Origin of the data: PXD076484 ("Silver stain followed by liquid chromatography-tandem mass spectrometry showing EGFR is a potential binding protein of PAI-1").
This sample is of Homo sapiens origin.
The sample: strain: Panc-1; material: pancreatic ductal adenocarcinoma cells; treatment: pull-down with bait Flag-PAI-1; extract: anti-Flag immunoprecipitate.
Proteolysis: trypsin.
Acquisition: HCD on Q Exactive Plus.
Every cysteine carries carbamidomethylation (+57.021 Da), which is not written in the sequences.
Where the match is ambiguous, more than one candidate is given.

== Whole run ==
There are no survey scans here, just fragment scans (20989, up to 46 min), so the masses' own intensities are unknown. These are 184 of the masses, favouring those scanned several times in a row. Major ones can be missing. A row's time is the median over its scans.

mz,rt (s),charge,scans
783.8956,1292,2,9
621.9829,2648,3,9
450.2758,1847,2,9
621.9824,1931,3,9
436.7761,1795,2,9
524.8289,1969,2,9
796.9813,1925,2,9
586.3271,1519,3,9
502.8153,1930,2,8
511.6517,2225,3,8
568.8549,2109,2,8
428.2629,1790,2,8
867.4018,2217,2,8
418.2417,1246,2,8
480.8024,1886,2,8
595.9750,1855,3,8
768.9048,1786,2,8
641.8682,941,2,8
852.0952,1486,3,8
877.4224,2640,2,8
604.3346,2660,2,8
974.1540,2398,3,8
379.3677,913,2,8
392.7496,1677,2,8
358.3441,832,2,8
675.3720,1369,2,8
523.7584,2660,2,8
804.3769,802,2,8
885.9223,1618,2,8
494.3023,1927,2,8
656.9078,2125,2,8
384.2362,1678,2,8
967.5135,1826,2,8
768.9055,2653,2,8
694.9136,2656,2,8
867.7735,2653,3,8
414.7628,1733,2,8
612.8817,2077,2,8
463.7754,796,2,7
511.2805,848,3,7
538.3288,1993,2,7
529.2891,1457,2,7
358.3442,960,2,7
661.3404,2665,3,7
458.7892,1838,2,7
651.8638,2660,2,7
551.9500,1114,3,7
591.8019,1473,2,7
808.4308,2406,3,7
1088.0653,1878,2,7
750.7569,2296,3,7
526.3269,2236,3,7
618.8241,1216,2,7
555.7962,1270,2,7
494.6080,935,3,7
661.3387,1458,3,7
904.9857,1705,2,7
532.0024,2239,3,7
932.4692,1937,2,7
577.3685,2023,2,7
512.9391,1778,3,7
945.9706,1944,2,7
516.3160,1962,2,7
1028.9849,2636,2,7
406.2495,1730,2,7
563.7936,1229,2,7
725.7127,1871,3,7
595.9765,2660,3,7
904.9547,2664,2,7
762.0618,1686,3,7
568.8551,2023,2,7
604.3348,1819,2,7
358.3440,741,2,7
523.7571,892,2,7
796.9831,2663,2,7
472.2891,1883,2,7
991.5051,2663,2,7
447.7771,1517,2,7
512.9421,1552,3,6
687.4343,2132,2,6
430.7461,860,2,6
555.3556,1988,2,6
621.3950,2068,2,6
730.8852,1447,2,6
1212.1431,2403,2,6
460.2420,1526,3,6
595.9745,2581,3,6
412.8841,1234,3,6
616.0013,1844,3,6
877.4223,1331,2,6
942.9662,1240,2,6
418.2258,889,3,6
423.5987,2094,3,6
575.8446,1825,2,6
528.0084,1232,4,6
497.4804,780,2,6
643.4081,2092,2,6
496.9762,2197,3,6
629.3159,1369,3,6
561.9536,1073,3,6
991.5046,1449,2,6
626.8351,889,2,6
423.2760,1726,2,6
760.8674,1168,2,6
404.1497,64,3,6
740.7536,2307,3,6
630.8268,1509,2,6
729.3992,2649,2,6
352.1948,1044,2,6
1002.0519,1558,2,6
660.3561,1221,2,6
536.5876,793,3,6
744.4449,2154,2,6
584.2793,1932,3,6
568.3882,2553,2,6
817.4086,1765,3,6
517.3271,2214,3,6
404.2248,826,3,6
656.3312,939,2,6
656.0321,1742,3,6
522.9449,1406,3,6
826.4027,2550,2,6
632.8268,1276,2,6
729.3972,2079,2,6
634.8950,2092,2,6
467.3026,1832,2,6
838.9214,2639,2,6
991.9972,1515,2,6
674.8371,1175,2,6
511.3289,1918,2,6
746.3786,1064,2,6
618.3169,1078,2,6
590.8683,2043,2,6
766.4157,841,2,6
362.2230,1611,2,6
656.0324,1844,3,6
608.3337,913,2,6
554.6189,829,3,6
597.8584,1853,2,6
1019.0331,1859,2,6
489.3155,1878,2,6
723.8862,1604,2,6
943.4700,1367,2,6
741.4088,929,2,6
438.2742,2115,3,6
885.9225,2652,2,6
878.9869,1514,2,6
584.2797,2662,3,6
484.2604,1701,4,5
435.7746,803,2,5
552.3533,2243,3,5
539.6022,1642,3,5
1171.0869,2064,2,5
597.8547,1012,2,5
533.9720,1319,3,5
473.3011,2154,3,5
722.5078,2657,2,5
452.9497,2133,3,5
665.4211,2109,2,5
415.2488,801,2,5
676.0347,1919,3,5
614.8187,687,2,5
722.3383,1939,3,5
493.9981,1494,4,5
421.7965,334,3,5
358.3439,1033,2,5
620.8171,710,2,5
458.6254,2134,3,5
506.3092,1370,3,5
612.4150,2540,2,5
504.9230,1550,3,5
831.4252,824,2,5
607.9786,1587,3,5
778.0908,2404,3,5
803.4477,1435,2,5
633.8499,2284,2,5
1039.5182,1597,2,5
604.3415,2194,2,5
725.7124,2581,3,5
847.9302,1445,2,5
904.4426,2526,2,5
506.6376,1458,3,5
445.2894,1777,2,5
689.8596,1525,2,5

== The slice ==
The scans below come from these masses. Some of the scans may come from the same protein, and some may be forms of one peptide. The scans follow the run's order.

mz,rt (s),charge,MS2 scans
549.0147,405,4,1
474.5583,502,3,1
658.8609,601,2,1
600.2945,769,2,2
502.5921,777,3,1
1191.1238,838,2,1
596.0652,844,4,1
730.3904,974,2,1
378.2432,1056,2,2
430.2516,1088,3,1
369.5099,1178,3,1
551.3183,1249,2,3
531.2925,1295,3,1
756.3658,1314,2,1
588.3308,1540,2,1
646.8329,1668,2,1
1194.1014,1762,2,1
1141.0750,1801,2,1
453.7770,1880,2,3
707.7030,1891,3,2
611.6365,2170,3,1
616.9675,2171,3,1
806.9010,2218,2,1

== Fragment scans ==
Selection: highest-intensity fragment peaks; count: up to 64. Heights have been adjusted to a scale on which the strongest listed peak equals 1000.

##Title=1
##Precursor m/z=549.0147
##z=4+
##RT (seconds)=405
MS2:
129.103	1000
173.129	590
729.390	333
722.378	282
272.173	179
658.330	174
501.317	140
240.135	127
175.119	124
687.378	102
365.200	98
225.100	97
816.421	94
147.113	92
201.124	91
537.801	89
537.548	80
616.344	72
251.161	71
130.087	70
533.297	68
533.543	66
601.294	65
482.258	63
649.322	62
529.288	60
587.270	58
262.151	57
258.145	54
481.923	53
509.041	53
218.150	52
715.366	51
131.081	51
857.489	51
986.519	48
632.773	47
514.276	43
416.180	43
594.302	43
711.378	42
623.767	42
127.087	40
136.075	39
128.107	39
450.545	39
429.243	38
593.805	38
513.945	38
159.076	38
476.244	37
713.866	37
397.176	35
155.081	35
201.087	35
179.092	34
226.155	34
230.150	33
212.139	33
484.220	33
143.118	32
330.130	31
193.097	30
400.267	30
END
Match: HSTASHSSSHTSGIEADTKPR (confidence 0.99)
From: FERM domain-containing protein 6 (FRMD6, Q96NE9)
Identified fragments: y1 175.119; y2 272.173; y3 400.267; y4 501.317; y4^2 251.161; y5 616.344; y6 687.378; y7 816.421; y9 986.519; b2 225.100; b5 484.220; b13^2 632.773; b13-H2O^2 623.767

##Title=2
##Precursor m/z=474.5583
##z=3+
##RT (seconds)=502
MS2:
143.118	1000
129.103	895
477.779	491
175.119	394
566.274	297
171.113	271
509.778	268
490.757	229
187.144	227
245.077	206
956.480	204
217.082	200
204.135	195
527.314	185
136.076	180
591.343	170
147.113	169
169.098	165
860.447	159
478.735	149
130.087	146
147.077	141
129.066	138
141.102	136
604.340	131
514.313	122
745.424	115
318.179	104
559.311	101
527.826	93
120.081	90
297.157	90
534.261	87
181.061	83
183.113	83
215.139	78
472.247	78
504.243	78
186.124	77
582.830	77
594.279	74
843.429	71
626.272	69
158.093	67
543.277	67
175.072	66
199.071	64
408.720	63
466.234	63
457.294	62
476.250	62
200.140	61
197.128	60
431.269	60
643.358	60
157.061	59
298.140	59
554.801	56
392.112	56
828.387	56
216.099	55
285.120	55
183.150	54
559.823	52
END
Match: AVDEM[Oxidation]N[Deamidated]GKELNGK (confidence 0.95)
From: Polyadenylate-binding protein 1 (PABPC1, P11940) (or a close relative)
Identified fragments: y1 147.113; y2 204.135; y3 318.179; y7 745.424; y8 860.447; y9^2 504.243; y11^2 626.272; b2 171.113; y1-H2O 129.103; y1-NH3 130.087; y2-H2O 186.124; y5-NH3 543.277; y8-NH3 843.429; y9-CH4SO^2 472.247; y11-CH4SO^2 594.279; a2 143.118; int. DEM[Oxidation] 392.112

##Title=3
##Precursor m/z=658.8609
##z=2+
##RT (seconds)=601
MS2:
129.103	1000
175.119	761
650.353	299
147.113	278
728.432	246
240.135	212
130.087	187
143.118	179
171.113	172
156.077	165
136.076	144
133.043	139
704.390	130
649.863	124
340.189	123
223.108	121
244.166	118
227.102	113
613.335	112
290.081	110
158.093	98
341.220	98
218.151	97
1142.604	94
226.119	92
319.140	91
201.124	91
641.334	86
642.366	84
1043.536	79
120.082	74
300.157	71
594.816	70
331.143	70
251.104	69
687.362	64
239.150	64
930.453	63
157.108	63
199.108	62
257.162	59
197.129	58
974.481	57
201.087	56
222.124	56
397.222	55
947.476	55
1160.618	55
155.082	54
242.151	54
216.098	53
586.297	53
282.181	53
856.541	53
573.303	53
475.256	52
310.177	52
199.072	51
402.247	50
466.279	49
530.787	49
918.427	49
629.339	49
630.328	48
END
Match: KQLQDEMLRR (confidence 0.99)
From: Prelamin-A/C (LMNA, P02545)
Identified fragments: y1 175.119; y5 704.390; y7 947.476; y8^2 530.787; y9^2 594.816; b2 257.162; b5 613.335; b9 1142.604; y1-H2O 157.108; y1-NH3 158.093; y5-NH3 687.362; y7-NH3 930.453; y8-NH3 1043.536; y9-NH3^2 586.297; b2-H2O 239.150; b2-NH3 240.135; p-H2O^2 649.863; p-NH3^2 650.353

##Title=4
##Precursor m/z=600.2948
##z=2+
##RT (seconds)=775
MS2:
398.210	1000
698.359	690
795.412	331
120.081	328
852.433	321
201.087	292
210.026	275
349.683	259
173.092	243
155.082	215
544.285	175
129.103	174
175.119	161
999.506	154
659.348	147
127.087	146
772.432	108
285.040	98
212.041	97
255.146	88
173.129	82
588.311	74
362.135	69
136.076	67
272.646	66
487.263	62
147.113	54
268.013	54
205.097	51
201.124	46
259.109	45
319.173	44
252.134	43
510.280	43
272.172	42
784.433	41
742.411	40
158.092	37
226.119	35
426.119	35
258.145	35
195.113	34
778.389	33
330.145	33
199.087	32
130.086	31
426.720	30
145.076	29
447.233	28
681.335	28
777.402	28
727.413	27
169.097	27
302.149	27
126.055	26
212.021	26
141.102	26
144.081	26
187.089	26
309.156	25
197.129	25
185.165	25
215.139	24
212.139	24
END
Match: AEFGPPGPGAGSR (confidence 0.99)
From: Aminopeptidase B (RNPEP, Q9H4A4)
Identified fragments: y1 175.119; y3 319.173; y5 447.233; y6 544.285; y6^2 272.646; y8 698.359; y8^2 349.683; y9 795.412; y9^2 398.210; y10 852.433; y10^2 426.720; y11 999.506; b2 201.087; y1-NH3 158.092; y3-NH3 302.149; y8-NH3 681.335; y9-H2O 777.402; y9-NH3 778.389; b3-H2O 330.145; a2 173.092; int. GP-CO 127.087; int. GP 155.082; int. PP 195.113; int. FG 205.097; int. PGA 226.119; int. GPP 252.134; int. GPPG 309.156; immonium F 120.081

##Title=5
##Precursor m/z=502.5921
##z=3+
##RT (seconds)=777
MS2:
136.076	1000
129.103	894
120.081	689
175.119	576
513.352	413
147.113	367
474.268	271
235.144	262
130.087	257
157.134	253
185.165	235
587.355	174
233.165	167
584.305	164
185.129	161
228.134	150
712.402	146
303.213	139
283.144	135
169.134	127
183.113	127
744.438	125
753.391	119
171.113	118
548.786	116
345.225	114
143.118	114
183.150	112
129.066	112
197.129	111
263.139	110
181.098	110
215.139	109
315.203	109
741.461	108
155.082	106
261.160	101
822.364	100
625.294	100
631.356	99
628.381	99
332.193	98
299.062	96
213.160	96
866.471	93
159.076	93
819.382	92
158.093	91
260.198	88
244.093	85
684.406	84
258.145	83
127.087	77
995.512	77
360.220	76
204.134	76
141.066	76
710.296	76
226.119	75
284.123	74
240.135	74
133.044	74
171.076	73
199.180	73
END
Match: GETAKGDYPLEAVR (confidence 0.85); anything else (confidence 0.15)
From: Pyruvate kinase PKM (PKM, P14618)
Identified fragments: y1 175.119; y3 345.225; y4 474.268; y5 587.355; y6 684.406; b8 822.364; y1-NH3 158.093; a2 159.076; immonium Y 136.076

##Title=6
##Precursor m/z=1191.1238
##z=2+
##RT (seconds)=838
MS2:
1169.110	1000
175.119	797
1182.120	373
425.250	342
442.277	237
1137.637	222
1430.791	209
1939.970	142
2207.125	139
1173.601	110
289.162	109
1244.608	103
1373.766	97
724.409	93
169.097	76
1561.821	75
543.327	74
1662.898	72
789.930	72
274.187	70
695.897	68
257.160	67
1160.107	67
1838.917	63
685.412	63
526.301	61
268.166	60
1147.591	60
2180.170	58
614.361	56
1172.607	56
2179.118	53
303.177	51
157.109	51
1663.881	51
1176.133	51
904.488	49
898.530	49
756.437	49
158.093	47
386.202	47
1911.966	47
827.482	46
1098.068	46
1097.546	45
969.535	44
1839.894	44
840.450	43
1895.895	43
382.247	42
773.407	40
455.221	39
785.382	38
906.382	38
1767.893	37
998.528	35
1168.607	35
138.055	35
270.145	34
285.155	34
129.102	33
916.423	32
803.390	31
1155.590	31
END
Match: VANTSTQTMGPRPAAAAAAATPAVR (confidence 0.99)
From: Polyadenylate-binding protein 1 (PABPC1, P11940)
Identified fragments: y1 175.119; y2 274.187; y4 442.277; y5 543.327; y6 614.361; y8 756.437; y9 827.482; y11 969.535; y13 1137.637; y15^2 695.897; y16^2 724.409; y17^2 789.930; y18^2 840.450; y19^2 904.488; y21^2 998.528; b3 285.155; b4 386.202; b8 803.390; b12 1244.608; b19 1767.893; b20 1838.917; b21 1939.970; b24 2207.125; y1-H2O 157.109; y1-NH3 158.093; y4-NH3 425.250; y5-NH3 526.301; y15-NH3 1373.766; y16-NH3 1430.791; y17-NH3 1561.821; y23-NH3^2 1097.546; b5-H2O 455.221; b8-H2O 785.382; b9-H2O 916.423; a3 257.160; a21 1911.966; a24 2179.118; p-H2O^2 1182.120; int. PA 169.097; int. PAV 268.166; int. ATP 270.145

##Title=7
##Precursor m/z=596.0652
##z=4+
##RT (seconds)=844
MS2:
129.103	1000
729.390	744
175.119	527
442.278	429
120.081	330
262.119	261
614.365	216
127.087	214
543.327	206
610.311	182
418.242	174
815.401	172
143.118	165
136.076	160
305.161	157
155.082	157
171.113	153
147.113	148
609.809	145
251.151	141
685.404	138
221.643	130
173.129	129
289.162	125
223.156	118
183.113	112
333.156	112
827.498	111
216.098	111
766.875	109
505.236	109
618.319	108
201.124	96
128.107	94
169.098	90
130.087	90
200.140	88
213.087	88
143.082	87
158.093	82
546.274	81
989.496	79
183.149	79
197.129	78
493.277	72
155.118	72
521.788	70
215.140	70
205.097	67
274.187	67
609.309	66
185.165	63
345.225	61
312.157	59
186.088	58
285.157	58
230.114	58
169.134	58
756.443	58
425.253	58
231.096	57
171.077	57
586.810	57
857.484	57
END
The same neutral mass as scan 6, at another charge and at about the same time. Shared peaks include scan 6's b3, y1, y2, y4, y5, y6 and y8.
Match: VANTSTQTMGPRPAAAAAAATPAVR (confidence 0.90)
From: Polyadenylate-binding protein 1 (PABPC1, P11940)
Identified fragments: y1 175.119; y2 274.187; y3 345.225; y4 442.278; y4^2 221.643; y5 543.327; y6 614.365; y7 685.404; y8 756.443; b2 171.113; b3 285.157; y1-NH3 158.093; y4-NH3 425.253; a2 143.118

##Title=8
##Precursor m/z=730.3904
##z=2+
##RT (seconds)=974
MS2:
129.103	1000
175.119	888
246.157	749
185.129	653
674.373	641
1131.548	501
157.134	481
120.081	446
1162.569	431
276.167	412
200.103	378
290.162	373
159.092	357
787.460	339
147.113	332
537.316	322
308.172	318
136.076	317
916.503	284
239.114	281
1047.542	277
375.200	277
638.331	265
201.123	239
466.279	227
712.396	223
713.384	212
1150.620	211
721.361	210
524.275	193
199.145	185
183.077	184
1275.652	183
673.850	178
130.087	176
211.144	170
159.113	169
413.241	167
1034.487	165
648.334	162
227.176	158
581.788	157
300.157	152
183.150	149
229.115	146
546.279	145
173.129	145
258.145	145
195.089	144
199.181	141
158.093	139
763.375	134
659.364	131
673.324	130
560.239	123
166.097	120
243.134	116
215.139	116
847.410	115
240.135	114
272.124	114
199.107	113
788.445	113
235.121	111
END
Match: LALDMEIHAYRK (confidence 0.99)
From: Prelamin-A/C (LMNA, P02545)
Identified fragments: y1 147.113; y3 466.279; y4 537.316; y5 674.373; y6 787.460; y7 916.503; y8 1047.542; y8^2 524.275; y9 1162.569; y9^2 581.788; y10 1275.652; y10^2 638.331; y11^2 673.850; b2 185.129; b4 413.241; b6 673.324; y1-H2O 129.103; y1-NH3 130.087; b11-H2O^2 648.334; a2 157.134; int. ALD 300.157; immonium Y 136.076

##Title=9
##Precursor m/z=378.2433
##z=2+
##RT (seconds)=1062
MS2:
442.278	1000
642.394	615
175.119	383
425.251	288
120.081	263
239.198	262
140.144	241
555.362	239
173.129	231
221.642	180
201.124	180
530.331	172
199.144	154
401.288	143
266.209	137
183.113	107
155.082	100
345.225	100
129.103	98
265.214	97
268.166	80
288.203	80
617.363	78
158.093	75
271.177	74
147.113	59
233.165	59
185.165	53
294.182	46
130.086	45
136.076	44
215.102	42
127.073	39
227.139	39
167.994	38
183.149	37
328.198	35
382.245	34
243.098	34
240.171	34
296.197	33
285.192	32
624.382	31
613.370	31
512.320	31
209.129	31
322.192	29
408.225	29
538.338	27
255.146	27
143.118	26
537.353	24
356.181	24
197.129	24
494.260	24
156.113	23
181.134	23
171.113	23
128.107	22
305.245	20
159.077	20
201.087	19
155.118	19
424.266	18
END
Match: ISLPGIR (confidence 0.99)
From: Rhophilin-2 (RHPN2, Q8IUC4) (or a close relative)
Identified fragments: y1 175.119; y2 288.203; y3 345.225; y4 442.278; y4^2 221.642; y5 555.362; y6 642.394; b2 201.124; y1-NH3 158.093; y2-NH3 271.177; y3-NH3 328.198; y4-H2O 424.266; y4-NH3 425.251; y5-NH3 538.338; y6-H2O 624.382; b2-H2O 183.113; b3-H2O 296.197; a2 173.129; int. GI-CO 143.118; int. PG 155.082; int. GI 171.113; int. LPG 268.166

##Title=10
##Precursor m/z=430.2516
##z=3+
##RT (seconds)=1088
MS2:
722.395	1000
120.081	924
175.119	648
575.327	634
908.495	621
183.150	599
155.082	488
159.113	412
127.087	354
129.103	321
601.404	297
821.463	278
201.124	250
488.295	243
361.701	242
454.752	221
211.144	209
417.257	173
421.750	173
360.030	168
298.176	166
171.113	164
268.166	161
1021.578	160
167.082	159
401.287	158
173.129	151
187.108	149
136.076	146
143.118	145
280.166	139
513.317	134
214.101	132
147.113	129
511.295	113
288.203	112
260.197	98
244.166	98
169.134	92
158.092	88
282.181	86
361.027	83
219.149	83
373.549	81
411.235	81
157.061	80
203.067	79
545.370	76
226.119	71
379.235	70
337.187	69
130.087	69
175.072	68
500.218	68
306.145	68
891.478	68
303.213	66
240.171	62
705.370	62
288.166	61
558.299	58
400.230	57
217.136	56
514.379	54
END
Match: LGPLSVFSANKR (confidence 0.99)
From: Rhophilin-2 (RHPN2, Q8IUC4)
Identified fragments: y1 175.119; y2 303.213; y3 417.257; y4 488.295; y5 575.327; y5^2 288.166; y6 722.395; y6^2 361.701; y7 821.463; y7^2 411.235; y8 908.495; y8^2 454.752; y9 1021.578; y9^2 511.295; y10^3 373.549; b2 171.113; b3 268.166; y1-NH3 158.092; y3-NH3 400.230; y5-NH3 558.299; y6-NH3 705.370; y8-NH3 891.478; a2 143.118; a3 240.171; int. GP-CO 127.087; int. GP 155.082; int. SV-CO 159.113; int. LS-CO 173.129; int. PL-CO 183.150; int. SV 187.108; int. LS 201.124; int. PL 211.144; int. PLS-H2O 280.166; int. PLS 298.176; int. FSA 306.145; immonium F 120.081

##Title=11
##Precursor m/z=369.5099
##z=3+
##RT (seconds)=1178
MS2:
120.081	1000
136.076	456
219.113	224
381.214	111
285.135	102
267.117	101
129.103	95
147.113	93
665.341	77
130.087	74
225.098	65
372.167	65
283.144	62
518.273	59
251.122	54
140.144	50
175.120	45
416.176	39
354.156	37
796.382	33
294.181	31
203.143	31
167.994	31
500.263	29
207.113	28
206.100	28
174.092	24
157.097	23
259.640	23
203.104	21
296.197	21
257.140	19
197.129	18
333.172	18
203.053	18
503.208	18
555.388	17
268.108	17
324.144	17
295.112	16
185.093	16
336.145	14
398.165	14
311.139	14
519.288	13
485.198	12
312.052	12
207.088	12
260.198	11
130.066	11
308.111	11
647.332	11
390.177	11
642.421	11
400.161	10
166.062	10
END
Match: FYMFHSFK (confidence 0.99)
From: Cyclin-K (CCNK, O75909)
Identified fragments: y1 147.113; y2 294.181; y3 381.214; y4 518.273; y4^2 259.640; y5 665.341; y5^2 333.172; y6 796.382; b2 311.139; y1-H2O 129.103; y1-NH3 130.087; y4-H2O 500.263; y5-H2O 647.332; y6-NH3^2 390.177; b6-H2O^2 398.165; a2 283.144; int. HS-H2O 207.088; int. HS 225.098; int. FH-CO 257.140; int. YM-CO 267.117; int. FH 285.135; int. YM 295.112; int. FHS-H2O 354.156; int. FHS 372.167; int. MFH 416.176; int. MFHS 503.208; immonium F 120.081; immonium Y 136.076

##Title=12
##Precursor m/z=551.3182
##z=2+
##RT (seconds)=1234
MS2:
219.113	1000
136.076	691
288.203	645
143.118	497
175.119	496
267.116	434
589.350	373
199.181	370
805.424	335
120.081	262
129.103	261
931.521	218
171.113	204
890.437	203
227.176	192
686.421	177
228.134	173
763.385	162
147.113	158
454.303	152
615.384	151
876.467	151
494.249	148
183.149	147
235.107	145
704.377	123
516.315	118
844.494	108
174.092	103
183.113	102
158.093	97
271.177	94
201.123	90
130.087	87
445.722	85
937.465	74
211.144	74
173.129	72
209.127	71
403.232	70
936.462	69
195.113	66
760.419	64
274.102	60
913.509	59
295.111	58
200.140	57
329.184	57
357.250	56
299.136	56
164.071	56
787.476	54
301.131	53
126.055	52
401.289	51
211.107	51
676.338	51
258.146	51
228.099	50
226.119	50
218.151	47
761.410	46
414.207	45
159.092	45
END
Match: GLSGTAVLDLR (confidence 0.99)
From: Aminopeptidase B (RNPEP, Q9H4A4)
Identified fragments: y1 175.119; y2 288.203; y3 403.232; y4 516.315; y5 615.384; y6 686.421; y7 787.476; y8 844.494; y9 931.521; b2 171.113; b3 258.146; y1-NH3 158.093; y2-NH3 271.177; y9-H2O 913.509; a2 143.118; int. GTAV 329.184

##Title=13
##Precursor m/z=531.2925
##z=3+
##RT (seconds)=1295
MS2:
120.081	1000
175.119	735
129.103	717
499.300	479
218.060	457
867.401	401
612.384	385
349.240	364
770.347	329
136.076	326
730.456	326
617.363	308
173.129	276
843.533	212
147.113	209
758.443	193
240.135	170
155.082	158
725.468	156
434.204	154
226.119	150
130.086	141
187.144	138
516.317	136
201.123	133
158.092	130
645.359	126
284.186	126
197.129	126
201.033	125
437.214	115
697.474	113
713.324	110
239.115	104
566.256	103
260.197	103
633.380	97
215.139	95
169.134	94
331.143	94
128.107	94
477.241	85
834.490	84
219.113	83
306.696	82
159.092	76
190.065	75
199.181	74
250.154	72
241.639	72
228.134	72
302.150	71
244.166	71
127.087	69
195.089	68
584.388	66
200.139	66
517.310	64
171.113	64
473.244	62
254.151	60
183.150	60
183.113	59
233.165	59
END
Match: KRVDIIPGFEFDR (confidence 0.99)
From: Aminopeptidase B (RNPEP, Q9H4A4)
Identified fragments: y1 175.119; y3 437.214; y3^2 219.113; y4 566.256; y5 713.324; y6 770.347; y7 867.401; y7^2 434.204; b4 499.300; b4^2 250.154; b5 612.384; b5^2 306.696; b6 725.468; y1-NH3 158.092; b4-NH3^2 241.639; a5 584.388; a6 697.474; int. PGF 302.150; immonium F 120.081

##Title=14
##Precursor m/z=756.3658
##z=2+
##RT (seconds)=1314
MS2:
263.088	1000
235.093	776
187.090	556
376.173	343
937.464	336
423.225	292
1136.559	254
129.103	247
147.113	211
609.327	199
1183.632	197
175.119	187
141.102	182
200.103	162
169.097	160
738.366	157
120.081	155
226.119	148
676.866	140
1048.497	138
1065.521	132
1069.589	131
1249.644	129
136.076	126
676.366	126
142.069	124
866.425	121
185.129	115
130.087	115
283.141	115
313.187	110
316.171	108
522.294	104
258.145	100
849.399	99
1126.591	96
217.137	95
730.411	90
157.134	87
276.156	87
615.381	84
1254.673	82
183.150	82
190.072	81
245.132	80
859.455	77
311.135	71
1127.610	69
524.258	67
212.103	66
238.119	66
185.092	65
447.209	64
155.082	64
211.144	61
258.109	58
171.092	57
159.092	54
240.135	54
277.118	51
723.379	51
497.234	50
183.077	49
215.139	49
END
Match: MMLAQAQESVFEK (confidence 0.99)
From: Rhophilin-2 (RHPN2, Q8IUC4)
Identified fragments: y1 147.113; y2 276.156; y3 423.225; y4 522.294; y5 609.327; y6 738.366; y7 866.425; y8 937.464; y9 1065.521; y10 1136.559; y11 1249.644; b2 263.088; b3 376.173; b4 447.209; y1-H2O 129.103; y1-NH3 130.087; y2-H2O 258.145; y7-NH3 849.399; y9-NH3 1048.497; y9-H2O^2 524.258; a2 235.093; int. LA-CO 157.134; int. LA 185.129; int. AQ 200.103; int. ML-CO 217.137; int. ML 245.132; int. QE 258.109; int. FE 277.118; int. LAQ 313.187; int. MLA 316.171; immonium F 120.081

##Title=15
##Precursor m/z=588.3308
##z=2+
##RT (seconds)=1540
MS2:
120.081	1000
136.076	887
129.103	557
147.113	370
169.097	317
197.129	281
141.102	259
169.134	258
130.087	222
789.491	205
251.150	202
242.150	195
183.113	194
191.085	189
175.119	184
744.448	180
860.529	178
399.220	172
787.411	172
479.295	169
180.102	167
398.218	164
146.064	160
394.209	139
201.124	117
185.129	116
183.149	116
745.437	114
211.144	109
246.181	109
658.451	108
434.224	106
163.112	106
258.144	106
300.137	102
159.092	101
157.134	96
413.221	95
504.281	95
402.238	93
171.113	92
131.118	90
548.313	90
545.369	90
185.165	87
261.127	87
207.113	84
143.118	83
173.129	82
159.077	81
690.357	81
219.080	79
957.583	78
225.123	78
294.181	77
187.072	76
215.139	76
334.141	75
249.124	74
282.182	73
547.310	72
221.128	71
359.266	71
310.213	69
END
Match: MSPAMLSVLVK (confidence 0.99)
From: Rhophilin-2 (RHPN2, Q8IUC4) (or a close relative)
Identified fragments: y1 147.113; y2 246.181; y3 359.266; y5 545.369; y6 658.451; y7 789.491; y8 860.529; y9 957.583; y9^2 479.295; b2 219.080; y1-H2O 129.103; y1-NH3 130.087; a2 191.085

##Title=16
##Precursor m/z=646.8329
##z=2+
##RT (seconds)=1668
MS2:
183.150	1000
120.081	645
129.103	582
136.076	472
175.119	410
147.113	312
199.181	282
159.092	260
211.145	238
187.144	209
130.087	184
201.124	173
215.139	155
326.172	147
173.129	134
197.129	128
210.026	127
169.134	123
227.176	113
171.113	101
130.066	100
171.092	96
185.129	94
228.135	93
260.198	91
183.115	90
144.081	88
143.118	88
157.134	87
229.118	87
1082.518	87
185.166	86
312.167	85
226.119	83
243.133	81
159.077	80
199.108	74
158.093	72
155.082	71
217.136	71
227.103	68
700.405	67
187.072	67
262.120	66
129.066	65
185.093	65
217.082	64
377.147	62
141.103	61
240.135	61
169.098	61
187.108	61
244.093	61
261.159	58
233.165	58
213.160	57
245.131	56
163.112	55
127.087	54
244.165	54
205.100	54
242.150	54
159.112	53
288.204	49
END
Match: [Delta:H(2)C(2)]-ALDTMNFDVIK (confidence 0.40); anything else (confidence 0.60)
From: Polyadenylate-binding protein 1 (PABPC1, P11940) (or a close relative), if the peptide is right
Identified fragments: y1 147.113; y2 260.198; y9 1082.518; b2 211.145; b3 326.172; y1-H2O 129.103; y1-NH3 130.087; a2 183.150; int. NFD 377.147; immonium F 120.081

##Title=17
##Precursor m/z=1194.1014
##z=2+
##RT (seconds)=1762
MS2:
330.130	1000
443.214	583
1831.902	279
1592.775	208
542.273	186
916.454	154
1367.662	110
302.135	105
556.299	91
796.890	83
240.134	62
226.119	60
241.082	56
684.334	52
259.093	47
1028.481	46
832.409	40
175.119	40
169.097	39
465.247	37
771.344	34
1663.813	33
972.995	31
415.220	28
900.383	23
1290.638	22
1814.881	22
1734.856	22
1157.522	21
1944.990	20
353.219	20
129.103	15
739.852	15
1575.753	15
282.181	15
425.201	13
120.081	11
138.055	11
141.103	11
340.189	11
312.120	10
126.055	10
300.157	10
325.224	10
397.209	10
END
Match: [Acetyl]-TDALLPAAPQPLEKENDGYFR (confidence 0.99)
From: Rhophilin-2 (RHPN2, Q8IUC4)
Identified fragments: y1 175.119; y4 542.273; y6 771.344; y7 900.383; y8 1028.481; y9 1157.522; y11 1367.662; y11^2 684.334; y13 1592.775; y13^2 796.890; y14 1663.813; y14^2 832.409; y15 1734.856; y16 1831.902; y16^2 916.454; y17 1944.990; y17^2 972.995; b2 259.093; b3 330.130; b4 443.214; b5 556.299; y12-NH3^2 739.852; y13-NH3 1575.753; y16-NH3 1814.881; b2-H2O 241.082; b3-H2O 312.120; b4-H2O 425.201; a3 302.135; a4 415.220; int. PA-CO 141.103; int. PA 169.097; int. PQ 226.119; int. PAA 240.134; int. LPA 282.181; int. DAL 300.157; int. PLE 340.189; int. LPAA 353.219; int. PAAPQ 465.247; immonium F 120.081

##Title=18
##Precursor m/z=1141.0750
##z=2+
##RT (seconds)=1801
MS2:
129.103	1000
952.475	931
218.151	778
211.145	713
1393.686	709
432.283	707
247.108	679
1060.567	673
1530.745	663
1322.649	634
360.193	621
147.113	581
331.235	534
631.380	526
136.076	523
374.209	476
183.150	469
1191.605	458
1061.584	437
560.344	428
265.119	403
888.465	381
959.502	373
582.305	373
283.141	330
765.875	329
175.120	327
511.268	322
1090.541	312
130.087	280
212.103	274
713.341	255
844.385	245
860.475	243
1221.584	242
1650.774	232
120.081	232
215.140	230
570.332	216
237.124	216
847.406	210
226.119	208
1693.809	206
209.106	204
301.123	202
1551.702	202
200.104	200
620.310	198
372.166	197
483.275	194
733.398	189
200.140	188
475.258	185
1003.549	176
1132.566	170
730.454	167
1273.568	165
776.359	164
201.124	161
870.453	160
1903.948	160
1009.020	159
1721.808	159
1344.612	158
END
Match: YTLPLYHAMMGGSEVAQTLAK (confidence 0.99)
From: Aminopeptidase B (RNPEP, Q9H4A4)
Identified fragments: y1 147.113; y2 218.151; y3 331.235; y4 432.283; y5 560.344; y6 631.380; y7 730.454; y10 1003.549; y11 1060.567; y12 1191.605; y13 1322.649; y14 1393.686; y15 1530.745; y15^2 765.875; y16 1693.809; y16^2 847.406; y18 1903.948; y18^2 952.475; y19^2 1009.020; b2 265.119; b4 475.258; b7 888.465; b8 959.502; b9 1090.541; b10 1221.584; b14 1551.702; b14^2 776.359; b15 1650.774; b16 1721.808; y1-H2O 129.103; y1-NH3 130.087; y2-H2O 200.140; y2-NH3 201.124; b2-H2O 247.108; b3-H2O 360.193; b5-H2O 570.332; b6-H2O 733.398; b7-H2O 870.453; a2 237.124; a7 860.475; p-NH3^2 1132.566; int. LP-CO 183.150; int. AQ 200.104; int. HA 209.106; int. LP 211.145; int. TL 215.140; int. YHA 372.166; int. PLY 374.209; int. PLYH 511.268; int. PLYHA 582.305; int. PLYHAM 713.341; immonium Y 136.076

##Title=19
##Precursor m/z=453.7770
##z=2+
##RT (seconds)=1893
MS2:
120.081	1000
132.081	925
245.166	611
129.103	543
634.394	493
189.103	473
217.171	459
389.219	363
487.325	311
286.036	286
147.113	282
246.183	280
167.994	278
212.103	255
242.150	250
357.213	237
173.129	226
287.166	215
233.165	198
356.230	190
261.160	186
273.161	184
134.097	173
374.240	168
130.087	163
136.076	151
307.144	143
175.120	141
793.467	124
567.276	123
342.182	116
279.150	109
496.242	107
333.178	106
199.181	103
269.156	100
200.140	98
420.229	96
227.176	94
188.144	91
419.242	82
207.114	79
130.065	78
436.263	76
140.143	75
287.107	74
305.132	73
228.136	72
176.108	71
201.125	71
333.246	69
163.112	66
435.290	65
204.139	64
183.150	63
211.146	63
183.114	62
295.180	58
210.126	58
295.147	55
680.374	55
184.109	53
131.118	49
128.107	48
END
Match: KYQINLK (confidence 0.55); anything else (confidence 0.45)
From: Transcription factor E2F5 (E2F5, Q15329), if the peptide is right
Identified fragments: y1 147.113; y3 374.240; y4 487.325; b3 420.229; y1-H2O 129.103; y1-NH3 130.087; y3-H2O 356.230; y3-NH3 357.213; immonium Y 136.076

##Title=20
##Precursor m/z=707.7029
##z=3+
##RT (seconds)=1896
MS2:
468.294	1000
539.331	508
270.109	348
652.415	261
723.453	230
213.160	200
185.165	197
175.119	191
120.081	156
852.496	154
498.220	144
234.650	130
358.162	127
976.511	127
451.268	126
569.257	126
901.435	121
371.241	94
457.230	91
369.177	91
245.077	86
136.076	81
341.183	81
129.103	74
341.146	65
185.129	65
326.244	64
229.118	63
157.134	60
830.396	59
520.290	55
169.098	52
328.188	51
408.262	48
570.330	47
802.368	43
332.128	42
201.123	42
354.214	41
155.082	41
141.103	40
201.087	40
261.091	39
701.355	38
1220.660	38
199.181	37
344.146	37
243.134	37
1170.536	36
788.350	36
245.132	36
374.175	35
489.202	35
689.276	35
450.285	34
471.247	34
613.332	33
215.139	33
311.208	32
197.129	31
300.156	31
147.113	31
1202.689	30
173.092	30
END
Match: LVDELMEAPGDVEALAPPVR (confidence 0.99)
From: Adhesion G protein-coupled receptor E5 (ADGRE5, P48960)
Identified fragments: y1 175.119; y3 371.241; y4 468.294; y4^2 234.650; y5 539.331; y6 652.415; y7 723.453; y8 852.496; y12 1220.660; b2 213.160; b3 328.188; b4 457.230; b6 701.355; b7 830.396; b8 901.435; b11 1170.536; y3-NH3 354.214; y4-H2O 450.285; y4-NH3 451.268; a2 185.165; int. AP-CO 141.103; int. PG 155.082; int. AL-CO 157.134; int. AP 169.098; int. EA-CO 173.092; int. AL 185.129; int. PV 197.129; int. EA 201.087; int. VE-CO 201.123; int. EL-CO 215.139; int. VE 229.118; int. EL 243.134; int. DE 245.077; int. LM 245.132; int. ME 261.091; int. PGD 270.109; int. VEA 300.156; int. MEA 332.128; int. APGD 341.146; int. VDE 344.146; int. DEL 358.162; int. PGDV 369.177; int. ELM 374.175; int. DELM 489.202; int. PGDVE 498.220; int. PGDVEA 569.257

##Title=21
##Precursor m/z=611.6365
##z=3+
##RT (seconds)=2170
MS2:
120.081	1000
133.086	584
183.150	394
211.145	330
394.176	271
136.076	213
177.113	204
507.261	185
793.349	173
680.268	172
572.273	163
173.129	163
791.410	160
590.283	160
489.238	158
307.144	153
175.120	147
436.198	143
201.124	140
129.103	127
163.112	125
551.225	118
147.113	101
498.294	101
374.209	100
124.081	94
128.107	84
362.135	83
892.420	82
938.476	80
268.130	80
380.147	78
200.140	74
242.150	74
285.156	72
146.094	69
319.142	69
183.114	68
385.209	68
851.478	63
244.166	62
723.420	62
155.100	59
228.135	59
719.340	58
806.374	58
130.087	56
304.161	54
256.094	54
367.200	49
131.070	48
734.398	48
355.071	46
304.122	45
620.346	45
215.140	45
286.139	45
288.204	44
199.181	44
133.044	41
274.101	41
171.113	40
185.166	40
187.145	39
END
Match: [Delta:H(2)C(2)]-ALYDTFSAFGNILSCK (confidence 0.90)
From: Polyadenylate-binding protein 1 (PABPC1, P11940) (or a close relative)
Identified fragments: y1 147.113; y2 307.144; y3 394.176; y4 507.261; y5 620.346; y7 791.410; y8 938.476; b2 211.145; b3 374.209; b4 489.238; b5 590.283; y1-H2O 129.103; y1-NH3 130.087; b5-H2O 572.273; b6-H2O 719.340; b7-H2O 806.374; a2 183.150; int. LS-CO 173.129; int. LS-H2O 183.114; int. NI-CO 200.140; int. LS 201.124; int. NI 228.135; int. GNI 285.156; int. FGN 319.142; int. YDT-H2O 362.135; int. YDT 380.147; immonium F 120.081; immonium C(cam) 133.044; immonium Y 136.076

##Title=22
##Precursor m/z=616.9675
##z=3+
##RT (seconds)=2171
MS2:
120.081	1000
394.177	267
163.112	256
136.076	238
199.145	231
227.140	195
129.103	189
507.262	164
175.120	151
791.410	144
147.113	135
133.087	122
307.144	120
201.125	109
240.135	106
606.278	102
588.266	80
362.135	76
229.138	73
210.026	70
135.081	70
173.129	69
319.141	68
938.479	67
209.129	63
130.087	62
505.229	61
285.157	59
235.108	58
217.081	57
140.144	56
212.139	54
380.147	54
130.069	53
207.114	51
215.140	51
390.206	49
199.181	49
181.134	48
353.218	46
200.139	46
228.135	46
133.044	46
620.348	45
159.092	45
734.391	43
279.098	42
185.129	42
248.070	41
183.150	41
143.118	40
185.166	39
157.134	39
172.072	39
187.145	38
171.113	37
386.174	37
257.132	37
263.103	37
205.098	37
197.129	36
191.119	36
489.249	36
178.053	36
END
Relative to scan 21, this peptide measures about 15.99 Da heavier. The peaks in common include that scan's y1, y2, y3, y4, y5, y7 and y8. Moved by the same mass: that scan's b2 to 227.140, b3 to 390.206, b4 to 505.229, b5 to 606.278.
Match: [Acetyl]-ALYDTFSAFGNILSCK (confidence 0.85); anything else (confidence 0.15)
From: Polyadenylate-binding protein 1 (PABPC1, P11940) (or a close relative)
Identified fragments: y1 147.113; y2 307.144; y3 394.177; y4 507.262; y5 620.348; y6 734.391; y7 791.410; y8 938.479; b2 227.140; b3 390.206; b4 505.229; b5 606.278; y1-H2O 129.103; y1-NH3 130.087; y4-H2O 489.249; b2-H2O 209.129; b5-H2O 588.266; a2 199.145; int. GN 172.072; int. LS-CO 173.129; int. NI-CO 200.139; int. LS 201.125; int. FG 205.098; int. FS-CO 207.114; int. DT 217.081; int. NI 228.135; int. FS 235.108; int. SC 248.070; int. YD 279.098; int. GNI 285.157; int. FGN 319.141; int. YDT-H2O 362.135; int. YDT 380.147; immonium F 120.081; immonium C(cam) 133.044; immonium Y 136.076

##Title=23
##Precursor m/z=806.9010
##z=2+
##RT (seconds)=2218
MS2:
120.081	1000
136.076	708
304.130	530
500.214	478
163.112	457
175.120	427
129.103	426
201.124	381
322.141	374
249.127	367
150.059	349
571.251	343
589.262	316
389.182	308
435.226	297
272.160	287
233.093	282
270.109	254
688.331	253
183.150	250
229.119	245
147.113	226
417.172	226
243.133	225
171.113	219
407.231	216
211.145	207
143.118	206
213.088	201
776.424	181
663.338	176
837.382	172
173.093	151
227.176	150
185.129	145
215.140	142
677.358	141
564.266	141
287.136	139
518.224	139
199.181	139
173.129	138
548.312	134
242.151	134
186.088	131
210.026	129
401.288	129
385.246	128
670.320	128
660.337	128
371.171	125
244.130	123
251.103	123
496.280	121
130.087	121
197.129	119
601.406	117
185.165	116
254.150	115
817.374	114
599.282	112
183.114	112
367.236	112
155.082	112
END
Match: YSALIEVPDGFTAVM (confidence 0.99)
From: Aminopeptidase B (RNPEP, Q9H4A4)
Identified fragments: y1 150.059; y2 249.127; y8 837.382; b2 251.103; b3 322.141; b4 435.226; b5 548.312; b6 677.358; b7 776.424; b2-H2O 233.093; b3-H2O 304.130; a4 407.231; int. SAL-H2O 254.150; int. PDG 270.109; int. SAL 272.160; int. SALI 385.246; int. PDGFT 518.224; int. PDGFTA 589.262; immonium F 120.081; immonium Y 136.076

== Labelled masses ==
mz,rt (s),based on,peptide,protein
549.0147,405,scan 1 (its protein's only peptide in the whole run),HSTASHSSSHTSGIEADTKPR,FRMD6 (rests on one peptide)
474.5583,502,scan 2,AVDEM[Oxidation]N[Deamidated]GKELNGK,PABPC1 (or a close relative)
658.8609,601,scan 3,KQLQDEMLRR,LMNA
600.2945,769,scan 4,AEFGPPGPGAGSR,RNPEP
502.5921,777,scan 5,GETAKGDYPLEAVR,PKM
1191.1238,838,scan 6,VANTSTQTMGPRPAAAAAAATPAVR,PABPC1
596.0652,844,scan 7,VANTSTQTMGPRPAAAAAAATPAVR,PABPC1
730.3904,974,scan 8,LALDMEIHAYRK,LMNA
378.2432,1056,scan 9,ISLPGIR,RHPN2 (or a close relative)
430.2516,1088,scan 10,LGPLSVFSANKR,RHPN2
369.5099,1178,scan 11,FYMFHSFK,CCNK
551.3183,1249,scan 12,GLSGTAVLDLR,RNPEP
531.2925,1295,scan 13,KRVDIIPGFEFDR,RNPEP
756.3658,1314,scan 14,MMLAQAQESVFEK,RHPN2
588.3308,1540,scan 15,MSPAMLSVLVK,RHPN2 (or a close relative)
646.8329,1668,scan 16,[Delta:H(2)C(2)]-ALDTMNFDVIK (only a guess),"PABPC1 (or a close relative), if the peptide is right"
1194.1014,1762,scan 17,[Acetyl]-TDALLPAAPQPLEKENDGYFR,RHPN2
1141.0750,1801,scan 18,YTLPLYHAMMGGSEVAQTLAK,RNPEP
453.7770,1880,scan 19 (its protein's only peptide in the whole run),KYQINLK (uncertain),"E2F5, if the peptide is right (rests on one peptide)"
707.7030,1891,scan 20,LVDELMEAPGDVEALAPPVR,ADGRE5
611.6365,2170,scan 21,[Delta:H(2)C(2)]-ALYDTFSAFGNILSCK,PABPC1 (or a close relative)
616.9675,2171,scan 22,[Acetyl]-ALYDTFSAFGNILSCK,PABPC1 (or a close relative)
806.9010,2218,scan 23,YSALIEVPDGFTAVM,RNPEP

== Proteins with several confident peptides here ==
- Scans 2, 6, 7, 21 and 22: 3 peptides of Polyadenylate-binding protein 1 (PABPC1, P11940). These scans cover residues 114-129, 247-259 and 482-506 of its 636 residues. 2 of the peptides could also come from a close relative. Scan 16 may belong here too.
- Scans 3 and 8: 2 peptides of Prelamin-A/C (LMNA, P02545). These scans cover residues 181-190 and 367-378 of its 664 residues.
- Scans 4, 12, 13, 18 and 23: 5 peptides of Aminopeptidase B (RNPEP, Q9H4A4). These scans cover residues 45-68, 191-205, 469-481 and 603-623 of its 650 residues.
- Scans 9, 10, 14, 15 and 17: 5 peptides of Rhophilin-2 (RHPN2, Q8IUC4). These scans cover residues 2-22, 271-301 and 499-510 of its 686 residues. 2 of the peptides could also come from a close relative.